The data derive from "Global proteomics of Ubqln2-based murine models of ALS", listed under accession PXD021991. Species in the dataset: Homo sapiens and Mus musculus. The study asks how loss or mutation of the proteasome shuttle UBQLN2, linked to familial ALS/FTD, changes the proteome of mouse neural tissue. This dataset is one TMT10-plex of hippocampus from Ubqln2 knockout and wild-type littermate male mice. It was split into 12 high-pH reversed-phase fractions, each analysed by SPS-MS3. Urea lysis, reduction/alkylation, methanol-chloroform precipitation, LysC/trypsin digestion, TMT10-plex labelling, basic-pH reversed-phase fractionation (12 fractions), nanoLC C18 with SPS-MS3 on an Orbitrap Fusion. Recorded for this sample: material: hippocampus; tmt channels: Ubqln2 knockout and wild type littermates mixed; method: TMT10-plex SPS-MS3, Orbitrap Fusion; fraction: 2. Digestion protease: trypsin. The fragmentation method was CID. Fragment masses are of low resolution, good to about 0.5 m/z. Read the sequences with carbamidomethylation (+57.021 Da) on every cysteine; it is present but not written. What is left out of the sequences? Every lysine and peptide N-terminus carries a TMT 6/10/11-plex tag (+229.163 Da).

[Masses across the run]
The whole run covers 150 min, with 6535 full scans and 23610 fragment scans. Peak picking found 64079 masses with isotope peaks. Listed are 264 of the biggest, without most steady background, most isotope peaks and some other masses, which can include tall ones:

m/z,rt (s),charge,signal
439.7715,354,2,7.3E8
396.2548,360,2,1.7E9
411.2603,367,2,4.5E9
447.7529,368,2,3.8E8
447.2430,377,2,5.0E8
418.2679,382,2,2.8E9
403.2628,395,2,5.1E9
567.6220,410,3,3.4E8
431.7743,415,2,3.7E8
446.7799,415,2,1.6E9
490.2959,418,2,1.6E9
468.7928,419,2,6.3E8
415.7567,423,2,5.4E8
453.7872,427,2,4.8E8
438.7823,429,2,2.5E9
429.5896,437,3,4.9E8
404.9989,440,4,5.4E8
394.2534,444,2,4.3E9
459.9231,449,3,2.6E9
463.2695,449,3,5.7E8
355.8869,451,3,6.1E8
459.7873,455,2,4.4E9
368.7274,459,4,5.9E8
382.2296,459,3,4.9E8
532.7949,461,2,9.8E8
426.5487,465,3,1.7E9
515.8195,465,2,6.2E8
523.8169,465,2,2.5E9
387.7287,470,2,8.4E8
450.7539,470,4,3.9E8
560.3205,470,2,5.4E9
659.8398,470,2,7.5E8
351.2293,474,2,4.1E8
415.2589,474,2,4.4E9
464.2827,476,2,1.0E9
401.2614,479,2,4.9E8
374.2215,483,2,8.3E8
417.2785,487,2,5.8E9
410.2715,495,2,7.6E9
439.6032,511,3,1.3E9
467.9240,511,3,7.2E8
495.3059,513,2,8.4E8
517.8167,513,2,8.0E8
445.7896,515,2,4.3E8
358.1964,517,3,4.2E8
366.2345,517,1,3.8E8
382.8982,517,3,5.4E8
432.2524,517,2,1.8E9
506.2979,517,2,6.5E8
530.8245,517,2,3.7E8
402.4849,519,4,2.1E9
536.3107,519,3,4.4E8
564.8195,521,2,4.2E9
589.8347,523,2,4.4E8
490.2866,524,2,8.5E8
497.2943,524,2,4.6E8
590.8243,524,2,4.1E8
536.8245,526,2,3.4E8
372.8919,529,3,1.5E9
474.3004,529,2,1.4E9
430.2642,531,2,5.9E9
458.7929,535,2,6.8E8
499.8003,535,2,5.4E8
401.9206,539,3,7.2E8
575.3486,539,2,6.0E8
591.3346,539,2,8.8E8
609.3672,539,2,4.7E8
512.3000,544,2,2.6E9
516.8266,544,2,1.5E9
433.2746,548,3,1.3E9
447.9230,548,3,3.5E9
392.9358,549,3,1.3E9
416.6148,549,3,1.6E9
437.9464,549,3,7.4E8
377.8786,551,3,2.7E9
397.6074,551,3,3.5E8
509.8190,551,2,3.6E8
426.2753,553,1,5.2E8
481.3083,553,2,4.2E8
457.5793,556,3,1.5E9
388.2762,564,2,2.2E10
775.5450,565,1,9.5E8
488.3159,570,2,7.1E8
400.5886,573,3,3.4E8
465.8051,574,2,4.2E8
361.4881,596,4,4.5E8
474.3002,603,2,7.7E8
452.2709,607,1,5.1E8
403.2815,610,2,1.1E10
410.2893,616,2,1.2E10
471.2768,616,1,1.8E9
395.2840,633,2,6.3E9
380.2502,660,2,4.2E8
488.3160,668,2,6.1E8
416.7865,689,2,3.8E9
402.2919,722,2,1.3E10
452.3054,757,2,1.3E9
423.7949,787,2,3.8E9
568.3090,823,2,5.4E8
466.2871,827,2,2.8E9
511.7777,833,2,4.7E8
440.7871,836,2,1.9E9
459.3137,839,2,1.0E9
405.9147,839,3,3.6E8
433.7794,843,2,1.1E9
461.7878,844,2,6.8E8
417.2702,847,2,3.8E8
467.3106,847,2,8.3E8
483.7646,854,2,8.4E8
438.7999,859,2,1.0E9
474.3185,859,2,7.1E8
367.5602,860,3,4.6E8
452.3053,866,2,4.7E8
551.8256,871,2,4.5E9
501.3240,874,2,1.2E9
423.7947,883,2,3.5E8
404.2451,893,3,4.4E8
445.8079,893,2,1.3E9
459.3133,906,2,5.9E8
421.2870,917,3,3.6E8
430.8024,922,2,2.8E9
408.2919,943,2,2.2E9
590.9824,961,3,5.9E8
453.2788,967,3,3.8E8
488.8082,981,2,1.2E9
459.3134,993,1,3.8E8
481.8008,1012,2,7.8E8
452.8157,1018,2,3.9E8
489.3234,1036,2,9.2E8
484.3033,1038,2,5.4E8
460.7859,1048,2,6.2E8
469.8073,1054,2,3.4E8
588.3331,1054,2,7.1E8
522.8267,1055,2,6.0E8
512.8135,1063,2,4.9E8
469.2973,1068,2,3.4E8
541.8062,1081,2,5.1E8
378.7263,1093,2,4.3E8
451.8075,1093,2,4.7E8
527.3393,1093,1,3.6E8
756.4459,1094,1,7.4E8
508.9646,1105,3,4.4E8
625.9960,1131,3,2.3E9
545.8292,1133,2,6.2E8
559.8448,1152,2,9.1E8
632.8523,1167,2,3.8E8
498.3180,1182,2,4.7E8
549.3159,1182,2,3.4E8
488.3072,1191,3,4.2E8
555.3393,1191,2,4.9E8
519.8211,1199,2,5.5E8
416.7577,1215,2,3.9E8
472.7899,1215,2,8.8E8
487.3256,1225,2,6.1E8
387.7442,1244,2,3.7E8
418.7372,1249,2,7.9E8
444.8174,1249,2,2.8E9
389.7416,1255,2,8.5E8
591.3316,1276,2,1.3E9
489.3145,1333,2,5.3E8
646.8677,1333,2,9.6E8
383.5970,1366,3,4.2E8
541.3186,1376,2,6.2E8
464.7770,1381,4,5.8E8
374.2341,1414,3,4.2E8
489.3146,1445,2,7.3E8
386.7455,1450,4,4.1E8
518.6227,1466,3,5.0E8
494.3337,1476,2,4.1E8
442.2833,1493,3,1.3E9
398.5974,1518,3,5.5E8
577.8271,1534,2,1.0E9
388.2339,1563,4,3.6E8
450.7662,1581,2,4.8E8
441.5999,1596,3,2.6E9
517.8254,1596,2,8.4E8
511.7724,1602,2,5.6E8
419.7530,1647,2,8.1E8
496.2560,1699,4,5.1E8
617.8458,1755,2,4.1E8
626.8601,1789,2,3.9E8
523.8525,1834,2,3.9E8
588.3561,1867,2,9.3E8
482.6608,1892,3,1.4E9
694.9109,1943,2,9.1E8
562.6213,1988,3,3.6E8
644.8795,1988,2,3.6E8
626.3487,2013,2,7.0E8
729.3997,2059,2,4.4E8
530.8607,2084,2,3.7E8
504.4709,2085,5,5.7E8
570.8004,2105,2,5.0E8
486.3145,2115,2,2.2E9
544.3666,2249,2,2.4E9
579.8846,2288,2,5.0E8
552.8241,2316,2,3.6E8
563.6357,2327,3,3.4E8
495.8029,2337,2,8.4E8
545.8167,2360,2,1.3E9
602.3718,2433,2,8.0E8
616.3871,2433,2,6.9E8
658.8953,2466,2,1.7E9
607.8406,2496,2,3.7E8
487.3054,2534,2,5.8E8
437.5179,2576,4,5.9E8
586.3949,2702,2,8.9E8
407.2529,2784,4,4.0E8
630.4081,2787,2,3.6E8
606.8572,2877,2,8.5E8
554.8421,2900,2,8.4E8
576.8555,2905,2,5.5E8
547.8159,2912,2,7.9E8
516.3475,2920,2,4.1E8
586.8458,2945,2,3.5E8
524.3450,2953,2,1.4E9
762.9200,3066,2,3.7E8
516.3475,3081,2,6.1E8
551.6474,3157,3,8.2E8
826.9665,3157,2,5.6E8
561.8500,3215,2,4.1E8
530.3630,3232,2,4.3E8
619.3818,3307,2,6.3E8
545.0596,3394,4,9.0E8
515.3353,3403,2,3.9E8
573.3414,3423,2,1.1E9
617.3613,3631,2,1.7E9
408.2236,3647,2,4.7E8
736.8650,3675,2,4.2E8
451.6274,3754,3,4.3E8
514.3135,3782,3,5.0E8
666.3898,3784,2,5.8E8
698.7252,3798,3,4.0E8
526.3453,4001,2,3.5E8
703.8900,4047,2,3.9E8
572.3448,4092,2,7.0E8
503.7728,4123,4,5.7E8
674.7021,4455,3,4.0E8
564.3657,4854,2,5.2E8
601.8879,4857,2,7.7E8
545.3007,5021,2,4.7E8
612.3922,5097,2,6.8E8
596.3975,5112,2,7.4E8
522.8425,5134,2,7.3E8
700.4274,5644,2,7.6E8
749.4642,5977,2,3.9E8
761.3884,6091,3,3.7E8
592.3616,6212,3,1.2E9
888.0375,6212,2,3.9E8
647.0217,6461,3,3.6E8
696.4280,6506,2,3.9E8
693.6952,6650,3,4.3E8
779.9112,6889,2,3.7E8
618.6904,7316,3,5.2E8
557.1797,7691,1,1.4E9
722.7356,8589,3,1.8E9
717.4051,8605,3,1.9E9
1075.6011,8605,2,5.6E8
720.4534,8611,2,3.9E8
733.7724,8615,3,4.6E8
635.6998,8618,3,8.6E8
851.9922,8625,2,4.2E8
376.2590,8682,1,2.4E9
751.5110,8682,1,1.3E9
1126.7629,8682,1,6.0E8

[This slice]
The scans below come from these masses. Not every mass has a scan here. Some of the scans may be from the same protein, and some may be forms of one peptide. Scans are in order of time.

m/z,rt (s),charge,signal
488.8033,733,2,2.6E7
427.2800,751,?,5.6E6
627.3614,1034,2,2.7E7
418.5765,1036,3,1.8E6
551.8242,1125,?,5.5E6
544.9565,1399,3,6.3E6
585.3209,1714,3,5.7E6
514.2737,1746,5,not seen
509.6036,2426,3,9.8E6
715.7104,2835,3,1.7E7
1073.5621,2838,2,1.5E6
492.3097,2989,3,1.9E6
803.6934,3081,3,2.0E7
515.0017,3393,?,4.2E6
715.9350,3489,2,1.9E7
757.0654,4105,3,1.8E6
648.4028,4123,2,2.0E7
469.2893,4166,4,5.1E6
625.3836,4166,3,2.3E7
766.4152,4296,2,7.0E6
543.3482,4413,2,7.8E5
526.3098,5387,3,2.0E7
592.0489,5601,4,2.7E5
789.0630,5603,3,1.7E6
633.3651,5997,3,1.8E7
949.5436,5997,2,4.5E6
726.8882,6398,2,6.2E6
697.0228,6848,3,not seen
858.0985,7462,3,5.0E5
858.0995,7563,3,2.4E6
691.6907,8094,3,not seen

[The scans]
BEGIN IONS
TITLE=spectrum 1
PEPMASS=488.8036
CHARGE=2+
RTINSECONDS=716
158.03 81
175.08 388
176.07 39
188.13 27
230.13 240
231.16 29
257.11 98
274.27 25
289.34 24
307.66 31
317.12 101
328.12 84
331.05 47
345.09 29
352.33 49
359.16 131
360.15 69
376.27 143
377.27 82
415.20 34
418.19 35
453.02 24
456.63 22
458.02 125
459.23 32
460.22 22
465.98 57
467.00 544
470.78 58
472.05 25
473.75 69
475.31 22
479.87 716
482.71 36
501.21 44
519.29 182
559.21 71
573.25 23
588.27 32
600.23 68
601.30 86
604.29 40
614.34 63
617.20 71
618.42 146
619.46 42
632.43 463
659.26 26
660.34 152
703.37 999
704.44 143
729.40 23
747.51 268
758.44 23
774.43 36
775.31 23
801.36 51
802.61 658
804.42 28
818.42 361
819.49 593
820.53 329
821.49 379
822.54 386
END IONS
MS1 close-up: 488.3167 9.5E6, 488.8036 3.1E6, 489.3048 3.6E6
Plausible peptides: {"STTIAVR": 0.99}
Matched peaks: y1 = 175.08, y2 = 274.27, y3 = 345.09, y4^2 = 230.13, y6 = 660.34, b1 = 317.12, b2 = 418.19, b3 = 519.29, b4 = 632.43, b5 = 703.37, y1-17 = 158.03, y2-17 = 257.11, y3-17 = 328.12, b3-18 = 501.21, b4-18 = 614.34, a6 = 774.43, precursor-18^2 = 479.87, b5+i = 704.44

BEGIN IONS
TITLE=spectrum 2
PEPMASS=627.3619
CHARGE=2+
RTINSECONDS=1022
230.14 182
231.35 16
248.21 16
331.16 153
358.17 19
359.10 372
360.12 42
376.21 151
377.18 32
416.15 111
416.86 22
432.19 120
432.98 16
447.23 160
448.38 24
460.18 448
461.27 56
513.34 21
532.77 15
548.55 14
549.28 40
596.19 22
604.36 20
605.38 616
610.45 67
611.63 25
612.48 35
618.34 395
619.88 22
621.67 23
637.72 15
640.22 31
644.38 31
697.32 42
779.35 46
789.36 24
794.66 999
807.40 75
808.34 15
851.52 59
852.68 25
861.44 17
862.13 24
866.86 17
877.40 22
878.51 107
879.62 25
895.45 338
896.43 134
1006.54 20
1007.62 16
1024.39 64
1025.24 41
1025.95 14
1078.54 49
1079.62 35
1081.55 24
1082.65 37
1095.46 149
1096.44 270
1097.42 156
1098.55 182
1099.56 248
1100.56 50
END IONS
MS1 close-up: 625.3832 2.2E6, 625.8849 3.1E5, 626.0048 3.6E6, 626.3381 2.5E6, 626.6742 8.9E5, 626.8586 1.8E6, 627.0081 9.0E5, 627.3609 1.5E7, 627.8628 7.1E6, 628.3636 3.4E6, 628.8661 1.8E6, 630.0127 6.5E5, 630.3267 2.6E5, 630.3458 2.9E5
Plausible peptides: {"ETPSYAK": 0.99}
Matched peaks: y1 = 376.21, y2 = 447.23, y3 = 610.45, y4 = 697.32, y6 = 895.45, b1 = 359.10, b2 = 460.18, b4 = 644.38, b5 = 807.40, y1-18 = 358.17, y6-18 = 877.40, b5-18 = 789.36, a1 = 331.16, a2 = 432.19, a5 = 779.35, b6 or y6-17 = 878.51, precursor-18^2 = 618.34, b1+i = 360.12, y1+i = 377.18, b2+i = 461.27, y3+i = 611.63, b5+i = 808.34, y6+i = 896.43

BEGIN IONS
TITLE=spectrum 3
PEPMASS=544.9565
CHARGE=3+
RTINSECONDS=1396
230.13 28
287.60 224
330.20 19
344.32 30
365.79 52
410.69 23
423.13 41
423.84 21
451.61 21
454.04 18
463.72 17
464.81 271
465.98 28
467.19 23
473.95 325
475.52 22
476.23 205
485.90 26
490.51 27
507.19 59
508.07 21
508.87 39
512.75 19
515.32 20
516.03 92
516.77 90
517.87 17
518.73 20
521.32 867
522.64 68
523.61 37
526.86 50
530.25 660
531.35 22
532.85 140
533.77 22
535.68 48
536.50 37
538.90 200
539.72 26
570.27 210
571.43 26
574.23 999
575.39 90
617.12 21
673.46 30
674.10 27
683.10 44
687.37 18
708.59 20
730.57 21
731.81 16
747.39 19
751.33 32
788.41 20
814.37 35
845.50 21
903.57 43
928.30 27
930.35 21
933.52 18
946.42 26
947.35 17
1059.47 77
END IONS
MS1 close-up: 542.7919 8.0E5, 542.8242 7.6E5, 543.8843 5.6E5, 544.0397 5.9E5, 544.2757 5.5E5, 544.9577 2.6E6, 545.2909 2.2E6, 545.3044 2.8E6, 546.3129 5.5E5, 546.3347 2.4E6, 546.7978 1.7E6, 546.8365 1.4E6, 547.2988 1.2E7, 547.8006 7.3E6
Plausible peptides: {"HSYIDTIPQSSR": 0.99}
Matched peaks: y5 = 574.23, y5^2 = 287.60, y6 = 687.37, y6^2 = 344.32, y7 = 788.41, y8 = 903.57, y9^2 = 508.87, b5 = 845.50, b6 = 946.42, b6^2 = 473.95, b7 = 1059.47, b7^2 = 530.25, b6-18^2 = 464.81, b7-18^2 = 521.32, b8-18^2 or b8-17^2 = 570.27, precursor-18^3 = 538.90, y5+i = 575.39, b6+i = 947.35

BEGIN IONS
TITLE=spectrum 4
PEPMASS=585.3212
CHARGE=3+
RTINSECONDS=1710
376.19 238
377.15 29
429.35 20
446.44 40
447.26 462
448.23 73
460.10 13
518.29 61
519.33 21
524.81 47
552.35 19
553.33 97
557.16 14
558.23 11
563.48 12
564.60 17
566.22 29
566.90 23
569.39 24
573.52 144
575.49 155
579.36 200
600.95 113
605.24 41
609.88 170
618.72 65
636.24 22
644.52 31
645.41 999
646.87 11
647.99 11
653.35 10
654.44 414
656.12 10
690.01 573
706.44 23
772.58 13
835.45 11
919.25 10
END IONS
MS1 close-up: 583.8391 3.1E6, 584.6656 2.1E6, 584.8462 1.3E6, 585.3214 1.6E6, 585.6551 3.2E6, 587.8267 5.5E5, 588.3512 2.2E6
Plausible peptides: {"QAGASQFETSAAK": 0.99}
Matched peaks: y1 = 376.19, y2 = 447.26, y3 = 518.29, y4 = 605.24, y5 = 706.44, y6 = 835.45, b8^2 = 524.81, b9^2 = 575.49, b10^2 = 618.72, b11^2 = 654.44, b12^2 = 690.01, b9-18^2 = 566.22, b10-18^2 = 609.88, b11-18^2 = 645.41, precursor-18^3 = 579.36, y1+i = 377.15, y2+i = 448.23, y3+i = 519.33

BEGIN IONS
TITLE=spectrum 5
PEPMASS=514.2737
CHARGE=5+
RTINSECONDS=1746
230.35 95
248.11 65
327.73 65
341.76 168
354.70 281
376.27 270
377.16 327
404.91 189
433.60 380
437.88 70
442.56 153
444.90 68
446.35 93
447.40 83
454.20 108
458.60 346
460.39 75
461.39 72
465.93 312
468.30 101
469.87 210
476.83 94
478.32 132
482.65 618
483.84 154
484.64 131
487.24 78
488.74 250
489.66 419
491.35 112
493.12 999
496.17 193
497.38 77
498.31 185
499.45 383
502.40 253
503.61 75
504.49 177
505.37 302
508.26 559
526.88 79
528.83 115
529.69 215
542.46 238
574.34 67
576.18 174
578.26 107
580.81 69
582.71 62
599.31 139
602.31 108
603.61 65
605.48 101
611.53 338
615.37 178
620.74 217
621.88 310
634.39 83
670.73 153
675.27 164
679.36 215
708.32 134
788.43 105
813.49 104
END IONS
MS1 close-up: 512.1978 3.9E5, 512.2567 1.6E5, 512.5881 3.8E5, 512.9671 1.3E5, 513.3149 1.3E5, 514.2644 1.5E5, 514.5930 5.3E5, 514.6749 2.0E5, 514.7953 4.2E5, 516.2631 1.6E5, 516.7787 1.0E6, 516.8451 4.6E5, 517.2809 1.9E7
Plausible peptides: unknown

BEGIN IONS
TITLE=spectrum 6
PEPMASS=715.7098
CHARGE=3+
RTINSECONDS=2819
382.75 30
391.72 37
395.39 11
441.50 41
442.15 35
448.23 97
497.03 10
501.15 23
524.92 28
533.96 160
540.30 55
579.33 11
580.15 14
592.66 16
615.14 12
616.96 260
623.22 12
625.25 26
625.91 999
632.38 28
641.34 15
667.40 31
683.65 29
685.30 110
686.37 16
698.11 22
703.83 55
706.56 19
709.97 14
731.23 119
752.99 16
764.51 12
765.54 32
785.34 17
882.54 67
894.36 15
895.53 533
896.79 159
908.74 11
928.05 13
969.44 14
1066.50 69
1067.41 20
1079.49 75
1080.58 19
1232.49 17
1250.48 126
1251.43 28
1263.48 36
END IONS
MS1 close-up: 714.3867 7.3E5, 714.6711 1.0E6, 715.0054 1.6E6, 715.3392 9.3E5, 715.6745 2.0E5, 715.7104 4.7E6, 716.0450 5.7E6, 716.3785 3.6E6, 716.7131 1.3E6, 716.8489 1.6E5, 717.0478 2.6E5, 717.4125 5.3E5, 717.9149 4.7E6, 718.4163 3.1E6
Plausible peptides: {"SPSPSPLPSPSPGSGPSAGPR": 0.90}
Matched peaks: y10 = 882.54, y10^2 = 442.15, y11 = 969.44, y12 = 1066.50, y12^2 = 533.96, y14 = 1250.48, y14^2 = 625.91, y16^2 = 731.23, b3 = 501.15, b5 = 685.30, b7 = 895.53, b7^2 = 448.23, b9 = 1079.49, b11 = 1263.48, b11^2 = 632.38, y12-18^2 = 524.92, y14-18^2 = 616.96, b5-18 = 667.40, b5+i = 686.37, y12+i = 1067.41, b9+i = 1080.58, y14+i = 1251.43

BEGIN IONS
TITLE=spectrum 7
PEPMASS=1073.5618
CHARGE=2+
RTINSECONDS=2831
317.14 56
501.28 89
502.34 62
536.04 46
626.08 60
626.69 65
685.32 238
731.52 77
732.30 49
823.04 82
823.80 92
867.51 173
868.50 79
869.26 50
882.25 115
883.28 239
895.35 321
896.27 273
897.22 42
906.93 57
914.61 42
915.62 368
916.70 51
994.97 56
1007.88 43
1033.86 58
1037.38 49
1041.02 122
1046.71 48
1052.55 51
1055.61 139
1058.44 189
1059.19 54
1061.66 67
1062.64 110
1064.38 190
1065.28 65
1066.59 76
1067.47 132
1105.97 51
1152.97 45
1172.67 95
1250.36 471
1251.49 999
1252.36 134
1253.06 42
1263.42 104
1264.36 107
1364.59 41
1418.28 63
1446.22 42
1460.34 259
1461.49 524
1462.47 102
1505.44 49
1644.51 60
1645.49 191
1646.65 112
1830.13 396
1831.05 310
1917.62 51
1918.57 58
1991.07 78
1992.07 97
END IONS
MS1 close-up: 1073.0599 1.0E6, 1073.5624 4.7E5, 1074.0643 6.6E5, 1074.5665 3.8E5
Plausible peptides: {"SPSPSPLPSPSPGSGPSAGPR selected as M+1": 0.60, "other": 0.40}
Matched peaks: y10 = 882.25, y14 = 1250.36, y16 = 1460.34, y18 = 1644.51, y18^2 = 823.04, b1 = 317.14, b3 = 501.28, b5 = 685.32, b7 = 895.35, b11 = 1263.42, a7 = 867.51

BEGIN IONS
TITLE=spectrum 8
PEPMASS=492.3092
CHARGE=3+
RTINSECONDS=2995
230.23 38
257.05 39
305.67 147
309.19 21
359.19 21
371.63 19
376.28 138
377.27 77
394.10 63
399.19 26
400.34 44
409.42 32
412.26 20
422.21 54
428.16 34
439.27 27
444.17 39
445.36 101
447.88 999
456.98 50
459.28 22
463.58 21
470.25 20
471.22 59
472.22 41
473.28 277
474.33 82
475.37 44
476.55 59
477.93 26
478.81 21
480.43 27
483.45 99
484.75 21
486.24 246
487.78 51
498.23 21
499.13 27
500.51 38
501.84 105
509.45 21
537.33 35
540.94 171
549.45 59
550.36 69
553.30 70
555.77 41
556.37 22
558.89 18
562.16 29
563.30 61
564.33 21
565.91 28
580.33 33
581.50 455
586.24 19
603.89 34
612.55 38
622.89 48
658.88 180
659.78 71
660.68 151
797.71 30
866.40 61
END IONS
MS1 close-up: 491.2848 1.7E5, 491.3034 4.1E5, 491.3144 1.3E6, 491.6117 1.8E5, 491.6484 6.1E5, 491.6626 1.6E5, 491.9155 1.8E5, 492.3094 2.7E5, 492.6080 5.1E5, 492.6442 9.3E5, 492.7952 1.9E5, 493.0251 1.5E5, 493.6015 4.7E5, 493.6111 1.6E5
Plausible peptides: {"LTHPPNIPK": 0.95}
Matched peaks: y1 = 376.28, y2 = 473.28, y6^2 = 447.88, b2 = 444.17, b3 = 581.50, b6^2 = 445.36, b7^2 = 501.84, precursor-18^3 = 486.24, y2+i = 474.33

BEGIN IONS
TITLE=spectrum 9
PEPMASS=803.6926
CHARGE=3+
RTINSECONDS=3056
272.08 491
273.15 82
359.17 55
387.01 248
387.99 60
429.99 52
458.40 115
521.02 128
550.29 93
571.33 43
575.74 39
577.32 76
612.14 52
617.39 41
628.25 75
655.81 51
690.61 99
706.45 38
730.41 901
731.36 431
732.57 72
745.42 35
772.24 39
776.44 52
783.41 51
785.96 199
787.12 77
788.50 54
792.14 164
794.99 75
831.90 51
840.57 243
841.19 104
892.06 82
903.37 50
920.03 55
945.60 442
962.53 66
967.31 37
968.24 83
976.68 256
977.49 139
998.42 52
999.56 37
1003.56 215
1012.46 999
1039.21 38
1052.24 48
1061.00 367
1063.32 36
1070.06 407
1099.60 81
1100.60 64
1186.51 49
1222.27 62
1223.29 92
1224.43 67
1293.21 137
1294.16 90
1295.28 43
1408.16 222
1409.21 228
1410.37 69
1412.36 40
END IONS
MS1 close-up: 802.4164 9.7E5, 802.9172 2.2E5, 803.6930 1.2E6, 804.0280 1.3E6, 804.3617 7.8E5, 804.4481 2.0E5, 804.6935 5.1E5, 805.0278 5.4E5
Plausible peptides: {"VQCIPGNTSCCDCGLADPR": 0.99}
Matched peaks: y2 = 272.08, y3 = 387.01, y4 = 458.40, y5 = 571.33, y6 = 628.25, y7 = 788.50, y8 = 903.37, y9 = 1063.32, y10 = 1223.29, y10^2 = 612.14, y11^2 = 655.81, y12^2 = 706.45, y14^2 = 792.14, y15^2 = 840.57, b3 = 617.39, b4 = 730.41, b7 = 998.42, b8 = 1099.60, b8^2 = 550.29, b9 = 1186.51, b14^2 = 920.03, b15-18^2 = 967.31, b15^2 or y17^2 = 976.68, y3+i = 387.99, b4+i = 731.36, b7+i = 999.56, b8+i = 1100.60, y10+i = 1224.43

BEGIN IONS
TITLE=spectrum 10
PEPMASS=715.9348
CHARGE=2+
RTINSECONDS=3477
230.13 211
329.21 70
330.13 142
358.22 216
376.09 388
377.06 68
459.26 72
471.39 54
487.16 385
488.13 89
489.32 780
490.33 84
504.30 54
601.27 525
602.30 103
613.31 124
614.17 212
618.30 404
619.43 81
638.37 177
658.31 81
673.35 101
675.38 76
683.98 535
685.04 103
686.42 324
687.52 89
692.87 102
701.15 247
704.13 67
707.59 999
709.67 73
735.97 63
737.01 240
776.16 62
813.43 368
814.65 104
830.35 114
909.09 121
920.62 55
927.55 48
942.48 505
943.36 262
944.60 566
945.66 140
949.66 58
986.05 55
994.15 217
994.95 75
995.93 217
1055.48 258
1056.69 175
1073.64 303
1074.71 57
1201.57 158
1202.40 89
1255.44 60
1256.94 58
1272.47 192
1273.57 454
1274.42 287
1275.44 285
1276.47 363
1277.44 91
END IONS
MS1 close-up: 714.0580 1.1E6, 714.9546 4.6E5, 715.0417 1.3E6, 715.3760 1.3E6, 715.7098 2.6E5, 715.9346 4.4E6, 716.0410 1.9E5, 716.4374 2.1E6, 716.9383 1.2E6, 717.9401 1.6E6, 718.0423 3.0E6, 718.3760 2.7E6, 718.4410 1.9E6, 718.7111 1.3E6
Plausible peptides: {"QENIVELK": 0.75, "other": 0.25}
Matched peaks: y1 = 376.09, y2 = 489.32, y3 = 618.30, y6 = 944.60, y7 = 1073.64, b1 = 358.22, b2 = 487.16, b3 = 601.27, b5 = 813.43, b6 = 942.48, b7 = 1055.48, y2-18 = 471.39, y6-17 = 927.55, a1 = 330.13, a2 = 459.26, y1+i = 377.06, b2+i = 488.13, y2+i = 490.33, b3+i = 602.30, y3+i = 619.43, b6+i = 943.36, y6+i = 945.66, y7+i = 1074.71

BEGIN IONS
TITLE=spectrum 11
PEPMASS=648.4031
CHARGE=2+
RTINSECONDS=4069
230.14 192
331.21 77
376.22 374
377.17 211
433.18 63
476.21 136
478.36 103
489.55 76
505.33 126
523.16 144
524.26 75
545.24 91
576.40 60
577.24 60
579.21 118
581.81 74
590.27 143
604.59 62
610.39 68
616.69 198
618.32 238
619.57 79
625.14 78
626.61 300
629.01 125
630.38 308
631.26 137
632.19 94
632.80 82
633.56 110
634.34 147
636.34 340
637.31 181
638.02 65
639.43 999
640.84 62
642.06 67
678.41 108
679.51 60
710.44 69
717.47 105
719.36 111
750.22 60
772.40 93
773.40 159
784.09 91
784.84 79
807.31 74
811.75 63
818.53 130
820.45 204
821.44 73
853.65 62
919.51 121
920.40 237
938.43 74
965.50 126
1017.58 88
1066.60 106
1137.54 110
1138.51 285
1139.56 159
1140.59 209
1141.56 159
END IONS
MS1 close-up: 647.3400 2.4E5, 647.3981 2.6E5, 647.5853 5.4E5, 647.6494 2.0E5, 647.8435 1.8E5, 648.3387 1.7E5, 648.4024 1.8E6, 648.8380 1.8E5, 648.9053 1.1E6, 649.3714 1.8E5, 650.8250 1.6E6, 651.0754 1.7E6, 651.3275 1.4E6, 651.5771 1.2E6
Plausible peptides: {"FVTETLK": 0.90}
Matched peaks: y1 = 376.22, y3 = 590.27, y4 = 719.36, y5 = 820.45, y6 = 919.51, b1 = 377.17, b2 = 476.21, b3 = 577.24, b5 = 807.31, b6 = 920.40, precursor-18^2 = 639.43, y5+i = 821.44

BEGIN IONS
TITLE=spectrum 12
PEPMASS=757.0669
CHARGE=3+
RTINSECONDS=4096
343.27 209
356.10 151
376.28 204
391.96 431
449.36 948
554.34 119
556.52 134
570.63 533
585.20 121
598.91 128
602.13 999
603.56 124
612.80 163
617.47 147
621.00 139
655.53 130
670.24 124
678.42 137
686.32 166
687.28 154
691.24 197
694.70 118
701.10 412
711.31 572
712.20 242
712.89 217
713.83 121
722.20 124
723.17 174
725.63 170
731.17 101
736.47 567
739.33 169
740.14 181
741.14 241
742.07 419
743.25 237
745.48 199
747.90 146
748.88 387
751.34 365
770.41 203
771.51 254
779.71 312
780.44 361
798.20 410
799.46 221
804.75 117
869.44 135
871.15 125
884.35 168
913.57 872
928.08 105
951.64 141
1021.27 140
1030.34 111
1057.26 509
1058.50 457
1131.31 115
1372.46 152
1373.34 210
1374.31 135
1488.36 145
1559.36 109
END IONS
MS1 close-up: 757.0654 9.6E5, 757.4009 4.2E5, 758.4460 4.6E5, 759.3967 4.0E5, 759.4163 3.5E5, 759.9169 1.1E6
Plausible peptides: {"LARPDDLETCASPPTLAGR": 0.99}
Matched peaks: y7 = 711.31, y8 = 798.20, y9 = 869.44, y13 = 1372.46, b1 = 343.27, b5^2 = 391.96, b6^2 = 449.36, b9^2 = 621.00, b10^2 = 701.10, b11^2 = 736.47, b12^2 = 779.71, b8^2 or b3 = 570.63, precursor-18^3 = 751.34, y7+i = 712.20

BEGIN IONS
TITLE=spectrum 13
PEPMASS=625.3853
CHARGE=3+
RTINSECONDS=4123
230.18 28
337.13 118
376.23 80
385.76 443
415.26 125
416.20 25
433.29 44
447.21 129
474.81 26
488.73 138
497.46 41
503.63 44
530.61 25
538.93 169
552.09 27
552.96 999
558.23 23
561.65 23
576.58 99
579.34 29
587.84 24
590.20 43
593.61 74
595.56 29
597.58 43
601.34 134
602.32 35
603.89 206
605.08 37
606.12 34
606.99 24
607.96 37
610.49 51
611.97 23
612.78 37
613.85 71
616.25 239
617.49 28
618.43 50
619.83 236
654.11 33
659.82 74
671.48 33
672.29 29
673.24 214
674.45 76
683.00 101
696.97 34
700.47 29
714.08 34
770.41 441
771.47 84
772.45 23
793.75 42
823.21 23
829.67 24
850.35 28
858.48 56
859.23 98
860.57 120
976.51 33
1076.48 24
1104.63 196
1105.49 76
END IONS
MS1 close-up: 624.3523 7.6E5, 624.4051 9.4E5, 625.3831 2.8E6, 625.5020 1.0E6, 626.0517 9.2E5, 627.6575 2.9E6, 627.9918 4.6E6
Plausible peptides: {"KIEFQPPEAK": 0.99}
Matched peaks: y1 = 376.23, y2 = 447.21, y4 = 673.24, y4^2 = 337.13, y5 = 770.41, y5^2 = 385.76, y8^2 = 587.84, b2 = 700.47, b3^2 = 415.26, b4 = 976.51, b4^2 = 488.73, b5 = 1104.63, b5^2 = 552.96, b6^2 = 601.34, y5+i = 771.47, b5+i = 1105.49

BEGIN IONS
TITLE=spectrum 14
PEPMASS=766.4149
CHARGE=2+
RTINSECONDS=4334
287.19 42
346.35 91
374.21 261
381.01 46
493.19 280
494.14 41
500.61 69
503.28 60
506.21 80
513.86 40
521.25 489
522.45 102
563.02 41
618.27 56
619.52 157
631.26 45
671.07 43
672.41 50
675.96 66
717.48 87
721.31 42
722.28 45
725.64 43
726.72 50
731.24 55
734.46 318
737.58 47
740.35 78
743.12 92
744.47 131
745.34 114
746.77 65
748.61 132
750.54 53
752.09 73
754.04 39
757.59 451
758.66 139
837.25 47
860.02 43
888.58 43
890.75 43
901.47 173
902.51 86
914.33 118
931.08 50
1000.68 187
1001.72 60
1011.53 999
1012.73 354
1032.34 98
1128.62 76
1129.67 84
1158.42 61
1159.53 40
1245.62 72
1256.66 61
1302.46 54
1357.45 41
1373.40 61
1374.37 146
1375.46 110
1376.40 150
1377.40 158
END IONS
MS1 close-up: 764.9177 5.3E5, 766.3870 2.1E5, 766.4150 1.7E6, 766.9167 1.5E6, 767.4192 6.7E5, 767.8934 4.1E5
Plausible peptides: {"GSFPPWVQQTR": 0.99}
Matched peaks: y5 = 631.26, y7 = 914.33, y8 = 1011.53, y8^2 = 506.21, y10 = 1245.62, b1 = 287.19, b2 = 374.21, b3 = 521.25, b4 = 618.27, b6 = 901.47, b7 = 1000.68, b8 = 1128.62, b9 = 1256.66, b3-18 = 503.28, a2 = 346.35, a3 = 493.19, precursor-18^2 = 757.59, b6+i = 902.51, b7+i = 1001.72

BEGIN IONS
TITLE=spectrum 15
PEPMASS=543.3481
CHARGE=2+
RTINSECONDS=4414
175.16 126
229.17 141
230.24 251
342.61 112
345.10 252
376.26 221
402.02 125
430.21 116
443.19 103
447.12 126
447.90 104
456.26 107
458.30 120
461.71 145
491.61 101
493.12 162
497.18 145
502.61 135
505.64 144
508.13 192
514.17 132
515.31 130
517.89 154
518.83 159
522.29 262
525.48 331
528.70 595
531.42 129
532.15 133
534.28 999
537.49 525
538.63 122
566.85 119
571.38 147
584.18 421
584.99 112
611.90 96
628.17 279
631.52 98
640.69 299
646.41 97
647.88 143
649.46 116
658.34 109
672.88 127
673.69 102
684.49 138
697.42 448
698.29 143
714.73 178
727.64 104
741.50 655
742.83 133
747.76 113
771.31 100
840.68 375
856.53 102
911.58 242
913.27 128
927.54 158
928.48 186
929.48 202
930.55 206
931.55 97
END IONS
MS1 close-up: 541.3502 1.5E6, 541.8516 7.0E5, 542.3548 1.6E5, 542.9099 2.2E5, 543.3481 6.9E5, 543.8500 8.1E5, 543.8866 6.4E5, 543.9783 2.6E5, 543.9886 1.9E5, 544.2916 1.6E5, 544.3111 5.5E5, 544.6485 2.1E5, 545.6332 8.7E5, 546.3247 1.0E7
Plausible peptides: {"DLLLGVAR": 0.99}
Matched peaks: y1 = 175.16, y7 = 741.50, b2 = 458.30, b3 = 571.38, b4 = 684.49, b6 = 840.68, b7 = 911.58, y2-17 = 229.17, a2 = 430.21, b1 or y3 = 345.10, precursor-18^2 = 534.28

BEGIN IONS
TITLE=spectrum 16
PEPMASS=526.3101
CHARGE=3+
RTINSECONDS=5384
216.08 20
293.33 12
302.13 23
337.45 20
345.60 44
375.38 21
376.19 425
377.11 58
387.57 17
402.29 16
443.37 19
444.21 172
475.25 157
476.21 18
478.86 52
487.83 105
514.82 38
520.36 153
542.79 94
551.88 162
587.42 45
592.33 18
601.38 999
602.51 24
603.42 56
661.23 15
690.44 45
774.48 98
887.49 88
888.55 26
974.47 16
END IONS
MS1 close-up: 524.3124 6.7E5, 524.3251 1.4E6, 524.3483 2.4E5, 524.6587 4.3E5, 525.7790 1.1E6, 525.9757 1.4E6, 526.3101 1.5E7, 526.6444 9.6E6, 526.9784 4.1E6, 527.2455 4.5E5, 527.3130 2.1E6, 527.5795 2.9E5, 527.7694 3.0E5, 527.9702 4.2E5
Plausible peptides: {"QMGDILSQVK": 0.99}
Matched peaks: y1 = 376.19, y2 = 475.25, y3 = 603.42, y3^2 = 302.13, y4 = 690.44, y4^2 = 345.60, b5 = 774.48, b6 = 887.49, b6^2 = 444.21, b7 = 974.47, b7^2 = 487.83, b8^2 = 551.88, b9^2 = 601.38, b7-18^2 = 478.86, b8-18^2 = 542.79, precursor-18^3 = 520.36, y1+i = 377.11, y2+i = 476.21, b6+i = 888.55

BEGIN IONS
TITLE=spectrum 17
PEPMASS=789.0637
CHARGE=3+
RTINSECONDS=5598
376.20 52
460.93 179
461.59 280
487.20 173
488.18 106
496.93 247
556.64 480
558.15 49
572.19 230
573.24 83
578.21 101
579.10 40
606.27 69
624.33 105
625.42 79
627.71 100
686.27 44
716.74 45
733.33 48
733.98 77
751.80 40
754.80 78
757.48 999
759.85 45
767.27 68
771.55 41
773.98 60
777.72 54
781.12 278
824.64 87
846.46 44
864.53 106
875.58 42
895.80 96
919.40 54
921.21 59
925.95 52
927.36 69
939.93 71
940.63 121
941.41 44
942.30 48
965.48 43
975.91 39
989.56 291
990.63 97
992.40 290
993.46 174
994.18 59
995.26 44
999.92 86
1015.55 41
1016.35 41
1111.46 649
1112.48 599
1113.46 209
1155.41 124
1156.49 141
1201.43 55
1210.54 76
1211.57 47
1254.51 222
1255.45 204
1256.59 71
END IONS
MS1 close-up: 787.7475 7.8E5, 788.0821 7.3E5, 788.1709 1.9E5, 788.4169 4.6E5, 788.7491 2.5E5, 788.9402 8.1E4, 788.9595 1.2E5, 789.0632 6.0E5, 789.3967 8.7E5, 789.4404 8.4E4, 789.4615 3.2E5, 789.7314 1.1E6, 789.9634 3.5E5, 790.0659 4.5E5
Plausible peptides: {"GGFGGAGMGAYVPSGFVHPQSR": 0.90}
Matched peaks: y4 = 487.20, y5 = 624.33, y8 = 927.36, y10 = 1111.46, y10^2 = 556.64, y11 = 1210.54, b7 = 733.33, b10 = 992.40, b11 = 1155.41, b11^2 = 578.21, b12 = 1254.51, b12^2 = 627.71, b18^2 = 939.93, b10+i = 993.46, y11+i = 1211.57, b12+i = 1255.45

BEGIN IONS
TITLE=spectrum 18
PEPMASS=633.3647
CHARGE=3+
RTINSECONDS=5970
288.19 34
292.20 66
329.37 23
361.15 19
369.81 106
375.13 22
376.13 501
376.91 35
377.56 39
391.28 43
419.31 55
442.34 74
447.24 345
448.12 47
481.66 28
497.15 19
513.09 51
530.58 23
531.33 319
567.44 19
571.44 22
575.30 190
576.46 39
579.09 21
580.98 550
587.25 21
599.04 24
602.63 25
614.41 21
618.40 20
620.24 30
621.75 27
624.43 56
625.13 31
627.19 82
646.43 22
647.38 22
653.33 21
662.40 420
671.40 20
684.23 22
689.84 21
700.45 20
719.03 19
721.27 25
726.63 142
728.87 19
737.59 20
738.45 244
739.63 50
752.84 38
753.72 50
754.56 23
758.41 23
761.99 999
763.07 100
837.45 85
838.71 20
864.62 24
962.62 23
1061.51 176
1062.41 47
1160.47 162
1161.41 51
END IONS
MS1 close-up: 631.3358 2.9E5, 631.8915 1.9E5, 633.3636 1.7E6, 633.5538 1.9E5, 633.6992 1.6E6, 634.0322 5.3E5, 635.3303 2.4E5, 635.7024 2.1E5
Plausible peptides: {"M[Oxidation]M[Oxidation]LTVRRMELK": 0.90}
Matched peaks: y1 = 376.13, y6 = 1061.51, y6^2 = 531.33, y7 = 1160.47, y7^2 = 580.98, b4 = 738.45, b4^2 = 369.81, b5 = 837.45, b5^2 = 419.31, b7^2 = 575.30, b10^2 = 761.99, precursor-18^3 = 627.19, b4+i = 739.63, y6+i = 1062.41, y7+i = 1161.41

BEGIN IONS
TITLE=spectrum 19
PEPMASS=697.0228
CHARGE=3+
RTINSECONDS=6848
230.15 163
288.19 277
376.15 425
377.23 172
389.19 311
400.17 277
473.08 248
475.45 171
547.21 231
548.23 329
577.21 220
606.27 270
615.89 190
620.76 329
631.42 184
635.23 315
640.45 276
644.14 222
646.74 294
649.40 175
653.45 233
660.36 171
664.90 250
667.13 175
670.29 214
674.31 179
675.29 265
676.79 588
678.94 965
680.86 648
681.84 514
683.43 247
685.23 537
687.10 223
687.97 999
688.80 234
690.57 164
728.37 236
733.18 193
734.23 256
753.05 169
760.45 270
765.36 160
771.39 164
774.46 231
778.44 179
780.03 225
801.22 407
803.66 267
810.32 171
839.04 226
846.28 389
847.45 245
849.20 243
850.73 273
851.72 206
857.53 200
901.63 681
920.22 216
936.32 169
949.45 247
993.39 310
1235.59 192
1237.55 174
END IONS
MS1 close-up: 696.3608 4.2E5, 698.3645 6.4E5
Plausible peptides: {"SGM[Oxidation]ISGLDFSDVM[Oxidation]VTIR": 0.99}
Matched peaks: y2 = 288.19, y3 = 389.19, y5 = 635.23, y6 = 734.23, y8 = 936.32, y12^2 = 685.23, b6 = 778.44, b9^2 = 577.21, b10^2 = 620.76, b13^2 = 801.22, b14^2 = 850.73, b15^2 = 901.63, a4 = 606.27

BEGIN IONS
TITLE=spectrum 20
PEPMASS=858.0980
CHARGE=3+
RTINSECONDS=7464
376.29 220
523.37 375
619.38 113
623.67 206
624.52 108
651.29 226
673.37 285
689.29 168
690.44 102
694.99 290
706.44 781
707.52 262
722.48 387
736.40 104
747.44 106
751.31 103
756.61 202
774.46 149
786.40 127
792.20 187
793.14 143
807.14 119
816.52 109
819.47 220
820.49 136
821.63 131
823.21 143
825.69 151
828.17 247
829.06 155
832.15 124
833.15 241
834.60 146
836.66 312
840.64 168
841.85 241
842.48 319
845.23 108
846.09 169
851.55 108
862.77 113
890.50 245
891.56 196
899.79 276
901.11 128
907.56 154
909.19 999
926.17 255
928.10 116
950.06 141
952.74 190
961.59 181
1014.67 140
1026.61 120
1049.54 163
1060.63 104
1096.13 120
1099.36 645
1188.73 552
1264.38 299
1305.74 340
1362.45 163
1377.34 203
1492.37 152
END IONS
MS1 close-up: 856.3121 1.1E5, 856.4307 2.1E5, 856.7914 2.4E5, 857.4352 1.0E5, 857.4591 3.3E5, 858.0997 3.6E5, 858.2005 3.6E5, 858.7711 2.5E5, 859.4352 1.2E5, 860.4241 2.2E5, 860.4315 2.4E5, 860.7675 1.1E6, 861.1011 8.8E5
Plausible peptides: {"ISFLGDEDSALDN[Deamidated]GGEAQFK": 0.85, "other": 0.15}
Matched peaks: y1 = 376.29, y2 = 523.37, y3 = 651.29, y4 = 722.48, y5 = 851.55, b5 = 747.44, b11^2 = 689.29, b14^2 = 833.15, b16^2 = 926.17, b17^2 = 961.59, b19^2 = 1099.36, y6-18 = 890.50

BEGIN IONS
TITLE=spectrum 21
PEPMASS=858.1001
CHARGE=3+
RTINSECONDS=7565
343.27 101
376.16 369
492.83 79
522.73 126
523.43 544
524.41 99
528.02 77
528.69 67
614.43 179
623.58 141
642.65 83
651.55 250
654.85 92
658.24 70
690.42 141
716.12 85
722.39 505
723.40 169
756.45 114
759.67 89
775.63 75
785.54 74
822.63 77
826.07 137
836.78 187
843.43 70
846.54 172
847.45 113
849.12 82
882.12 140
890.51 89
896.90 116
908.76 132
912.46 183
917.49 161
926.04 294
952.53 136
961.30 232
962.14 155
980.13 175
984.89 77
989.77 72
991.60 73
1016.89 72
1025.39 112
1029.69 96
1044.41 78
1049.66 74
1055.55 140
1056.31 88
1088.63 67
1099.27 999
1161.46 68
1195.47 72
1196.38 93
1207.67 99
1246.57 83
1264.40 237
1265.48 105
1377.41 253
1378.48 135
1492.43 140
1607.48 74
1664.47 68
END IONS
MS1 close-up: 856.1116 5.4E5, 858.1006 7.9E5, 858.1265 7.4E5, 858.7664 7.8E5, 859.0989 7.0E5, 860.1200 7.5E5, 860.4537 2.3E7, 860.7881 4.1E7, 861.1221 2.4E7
The same precursor as scan 20, but 2 min later. Shared peaks include scan 20's b16^2, b17^2, b19^2, y1, y2, y3 and y4.
Plausible peptides: {"ISFLGDEDSALDN[Deamidated]GGEAQFK": 0.95}
Matched peaks: y1 = 376.16, y2 = 523.43, y3 = 651.55, y4 = 722.39, y9 = 1195.47, y10^2 = 654.85, b1 = 343.27, b7 = 991.60, b10 = 1264.40, b13 = 1607.48, b14 = 1664.47, b16^2 = 926.04, b17^2 = 961.30, b18^2 = 1025.39, b19^2 = 1099.27, y6-18 = 890.51, b8-18 = 1088.63, b10-18 = 1246.57, b17-18^2 = 952.53, b4 or y11^2 = 690.42, y2+i = 524.41, y4+i = 723.40, b10+i = 1265.48

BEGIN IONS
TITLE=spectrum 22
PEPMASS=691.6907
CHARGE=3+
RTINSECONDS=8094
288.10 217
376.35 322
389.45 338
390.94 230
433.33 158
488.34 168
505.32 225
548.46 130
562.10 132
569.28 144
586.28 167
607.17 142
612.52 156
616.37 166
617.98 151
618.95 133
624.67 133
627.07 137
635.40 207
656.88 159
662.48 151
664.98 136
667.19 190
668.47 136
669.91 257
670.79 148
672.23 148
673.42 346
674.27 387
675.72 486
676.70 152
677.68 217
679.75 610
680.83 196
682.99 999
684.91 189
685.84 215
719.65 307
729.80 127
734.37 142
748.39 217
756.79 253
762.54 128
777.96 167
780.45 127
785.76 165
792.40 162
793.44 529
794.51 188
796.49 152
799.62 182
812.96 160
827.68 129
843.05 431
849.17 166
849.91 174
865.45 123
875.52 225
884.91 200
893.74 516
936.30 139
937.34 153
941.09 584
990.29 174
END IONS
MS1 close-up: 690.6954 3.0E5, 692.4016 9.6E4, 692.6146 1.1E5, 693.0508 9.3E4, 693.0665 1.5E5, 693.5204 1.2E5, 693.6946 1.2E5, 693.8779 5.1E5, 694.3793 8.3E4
Relative to scan 19, this peptide measures about 16.00 Da lighter. The peaks in common include scan 19's y2, y3, y5, y6 and y12^2. Moved by the same mass, divided by the ion's charge: scan 19's b6 to 762.54, b9^2 to 569.28, b13^2 to 793.44, b14^2 to 843.05, b15^2 to 893.74.
Plausible peptides: {"SGMISGLDFSDVM[Oxidation]VTIR": 0.99}
Matched peaks: y2 = 288.10, y3 = 389.45, y4 = 488.34, y5 = 635.40, y6 = 734.37, y12^2 = 684.91, b3 = 505.32, b6 = 762.54, b7 = 875.52, b9^2 = 569.28, b13^2 = 793.44, b14^2 = 843.05, b15^2 = 893.74, b16-18^2 = 941.09, b12^2 or y13-18^2 = 719.65, precursor-18^3 = 685.84

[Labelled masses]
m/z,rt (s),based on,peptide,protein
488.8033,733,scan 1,STTIAVR,Unc13a
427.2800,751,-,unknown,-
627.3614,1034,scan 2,ETPSYAK,Shank3
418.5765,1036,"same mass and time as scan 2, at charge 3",ETPSYAK,Shank3
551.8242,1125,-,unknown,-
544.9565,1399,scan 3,HSYIDTIPQSSR,Cdkl5
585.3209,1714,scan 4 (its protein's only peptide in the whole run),QAGASQFETSAAK,Vamp2 (or a close relative) (rests on one peptide)
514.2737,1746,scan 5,unknown,-
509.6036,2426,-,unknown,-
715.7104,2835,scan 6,SPSPSPLPSPSPGSGPSAGPR,Shank3
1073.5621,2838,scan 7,SPSPSPLPSPSPGSGPSAGPR selected as M+1 (uncertain),"Shank3, if the peptide is right"
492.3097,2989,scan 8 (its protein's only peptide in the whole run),LTHPPNIPK,Gabra5 (rests on one peptide)
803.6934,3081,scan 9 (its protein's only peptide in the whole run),VQCIPGNTSCCDCGLADPR,Acap2 (rests on one peptide)
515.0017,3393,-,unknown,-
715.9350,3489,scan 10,QENIVELK (uncertain),"Cdkl5, if the peptide is right"
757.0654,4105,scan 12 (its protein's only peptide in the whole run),LARPDDLETCASPPTLAGR,Lrfn4 (rests on one peptide)
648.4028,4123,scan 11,FVTETLK,Tex10
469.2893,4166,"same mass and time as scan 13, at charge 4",KIEFQPPEAK,Ube2o
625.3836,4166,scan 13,KIEFQPPEAK,Ube2o
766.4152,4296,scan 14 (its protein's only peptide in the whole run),GSFPPWVQQTR,Syngap1 (rests on one peptide)
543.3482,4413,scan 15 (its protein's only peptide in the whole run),DLLLGVAR,Cep120 (rests on one peptide)
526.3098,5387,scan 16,QMGDILSQVK,Unc13a
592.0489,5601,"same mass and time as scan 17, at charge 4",GGFGGAGMGAYVPSGFVHPQSR,Arhgap32
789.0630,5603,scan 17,GGFGGAGMGAYVPSGFVHPQSR,Arhgap32
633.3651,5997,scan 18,M[Oxidation]M[Oxidation]LTVRRMELK,PDHA2
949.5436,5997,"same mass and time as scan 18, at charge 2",M[Oxidation]M[Oxidation]LTVRRMELK,PDHA2
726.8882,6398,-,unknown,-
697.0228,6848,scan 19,SGM[Oxidation]ISGLDFSDVM[Oxidation]VTIR,Slc25a12
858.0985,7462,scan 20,ISFLGDEDSALDN[Deamidated]GGEAQFK,Mtmr12
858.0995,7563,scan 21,ISFLGDEDSALDN[Deamidated]GGEAQFK,Mtmr12
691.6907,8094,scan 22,SGMISGLDFSDVM[Oxidation]VTIR,Slc25a12

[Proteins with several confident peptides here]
- Scans 1 and 16: 2 peptides of Protein unc-13 homolog A (Unc13a, Q4KUS2). These scans cover residues 33-39 and 1327-1336 of its 1712 residues.
- Scans 2 and 6: 2 peptides of SH3 and multiple ankyrin repeat domains protein 3 (Shank3, Q4ACU6). These scans cover residues 348-354 and 1636-1656 of its 1730 residues. Scan 7 may belong here too.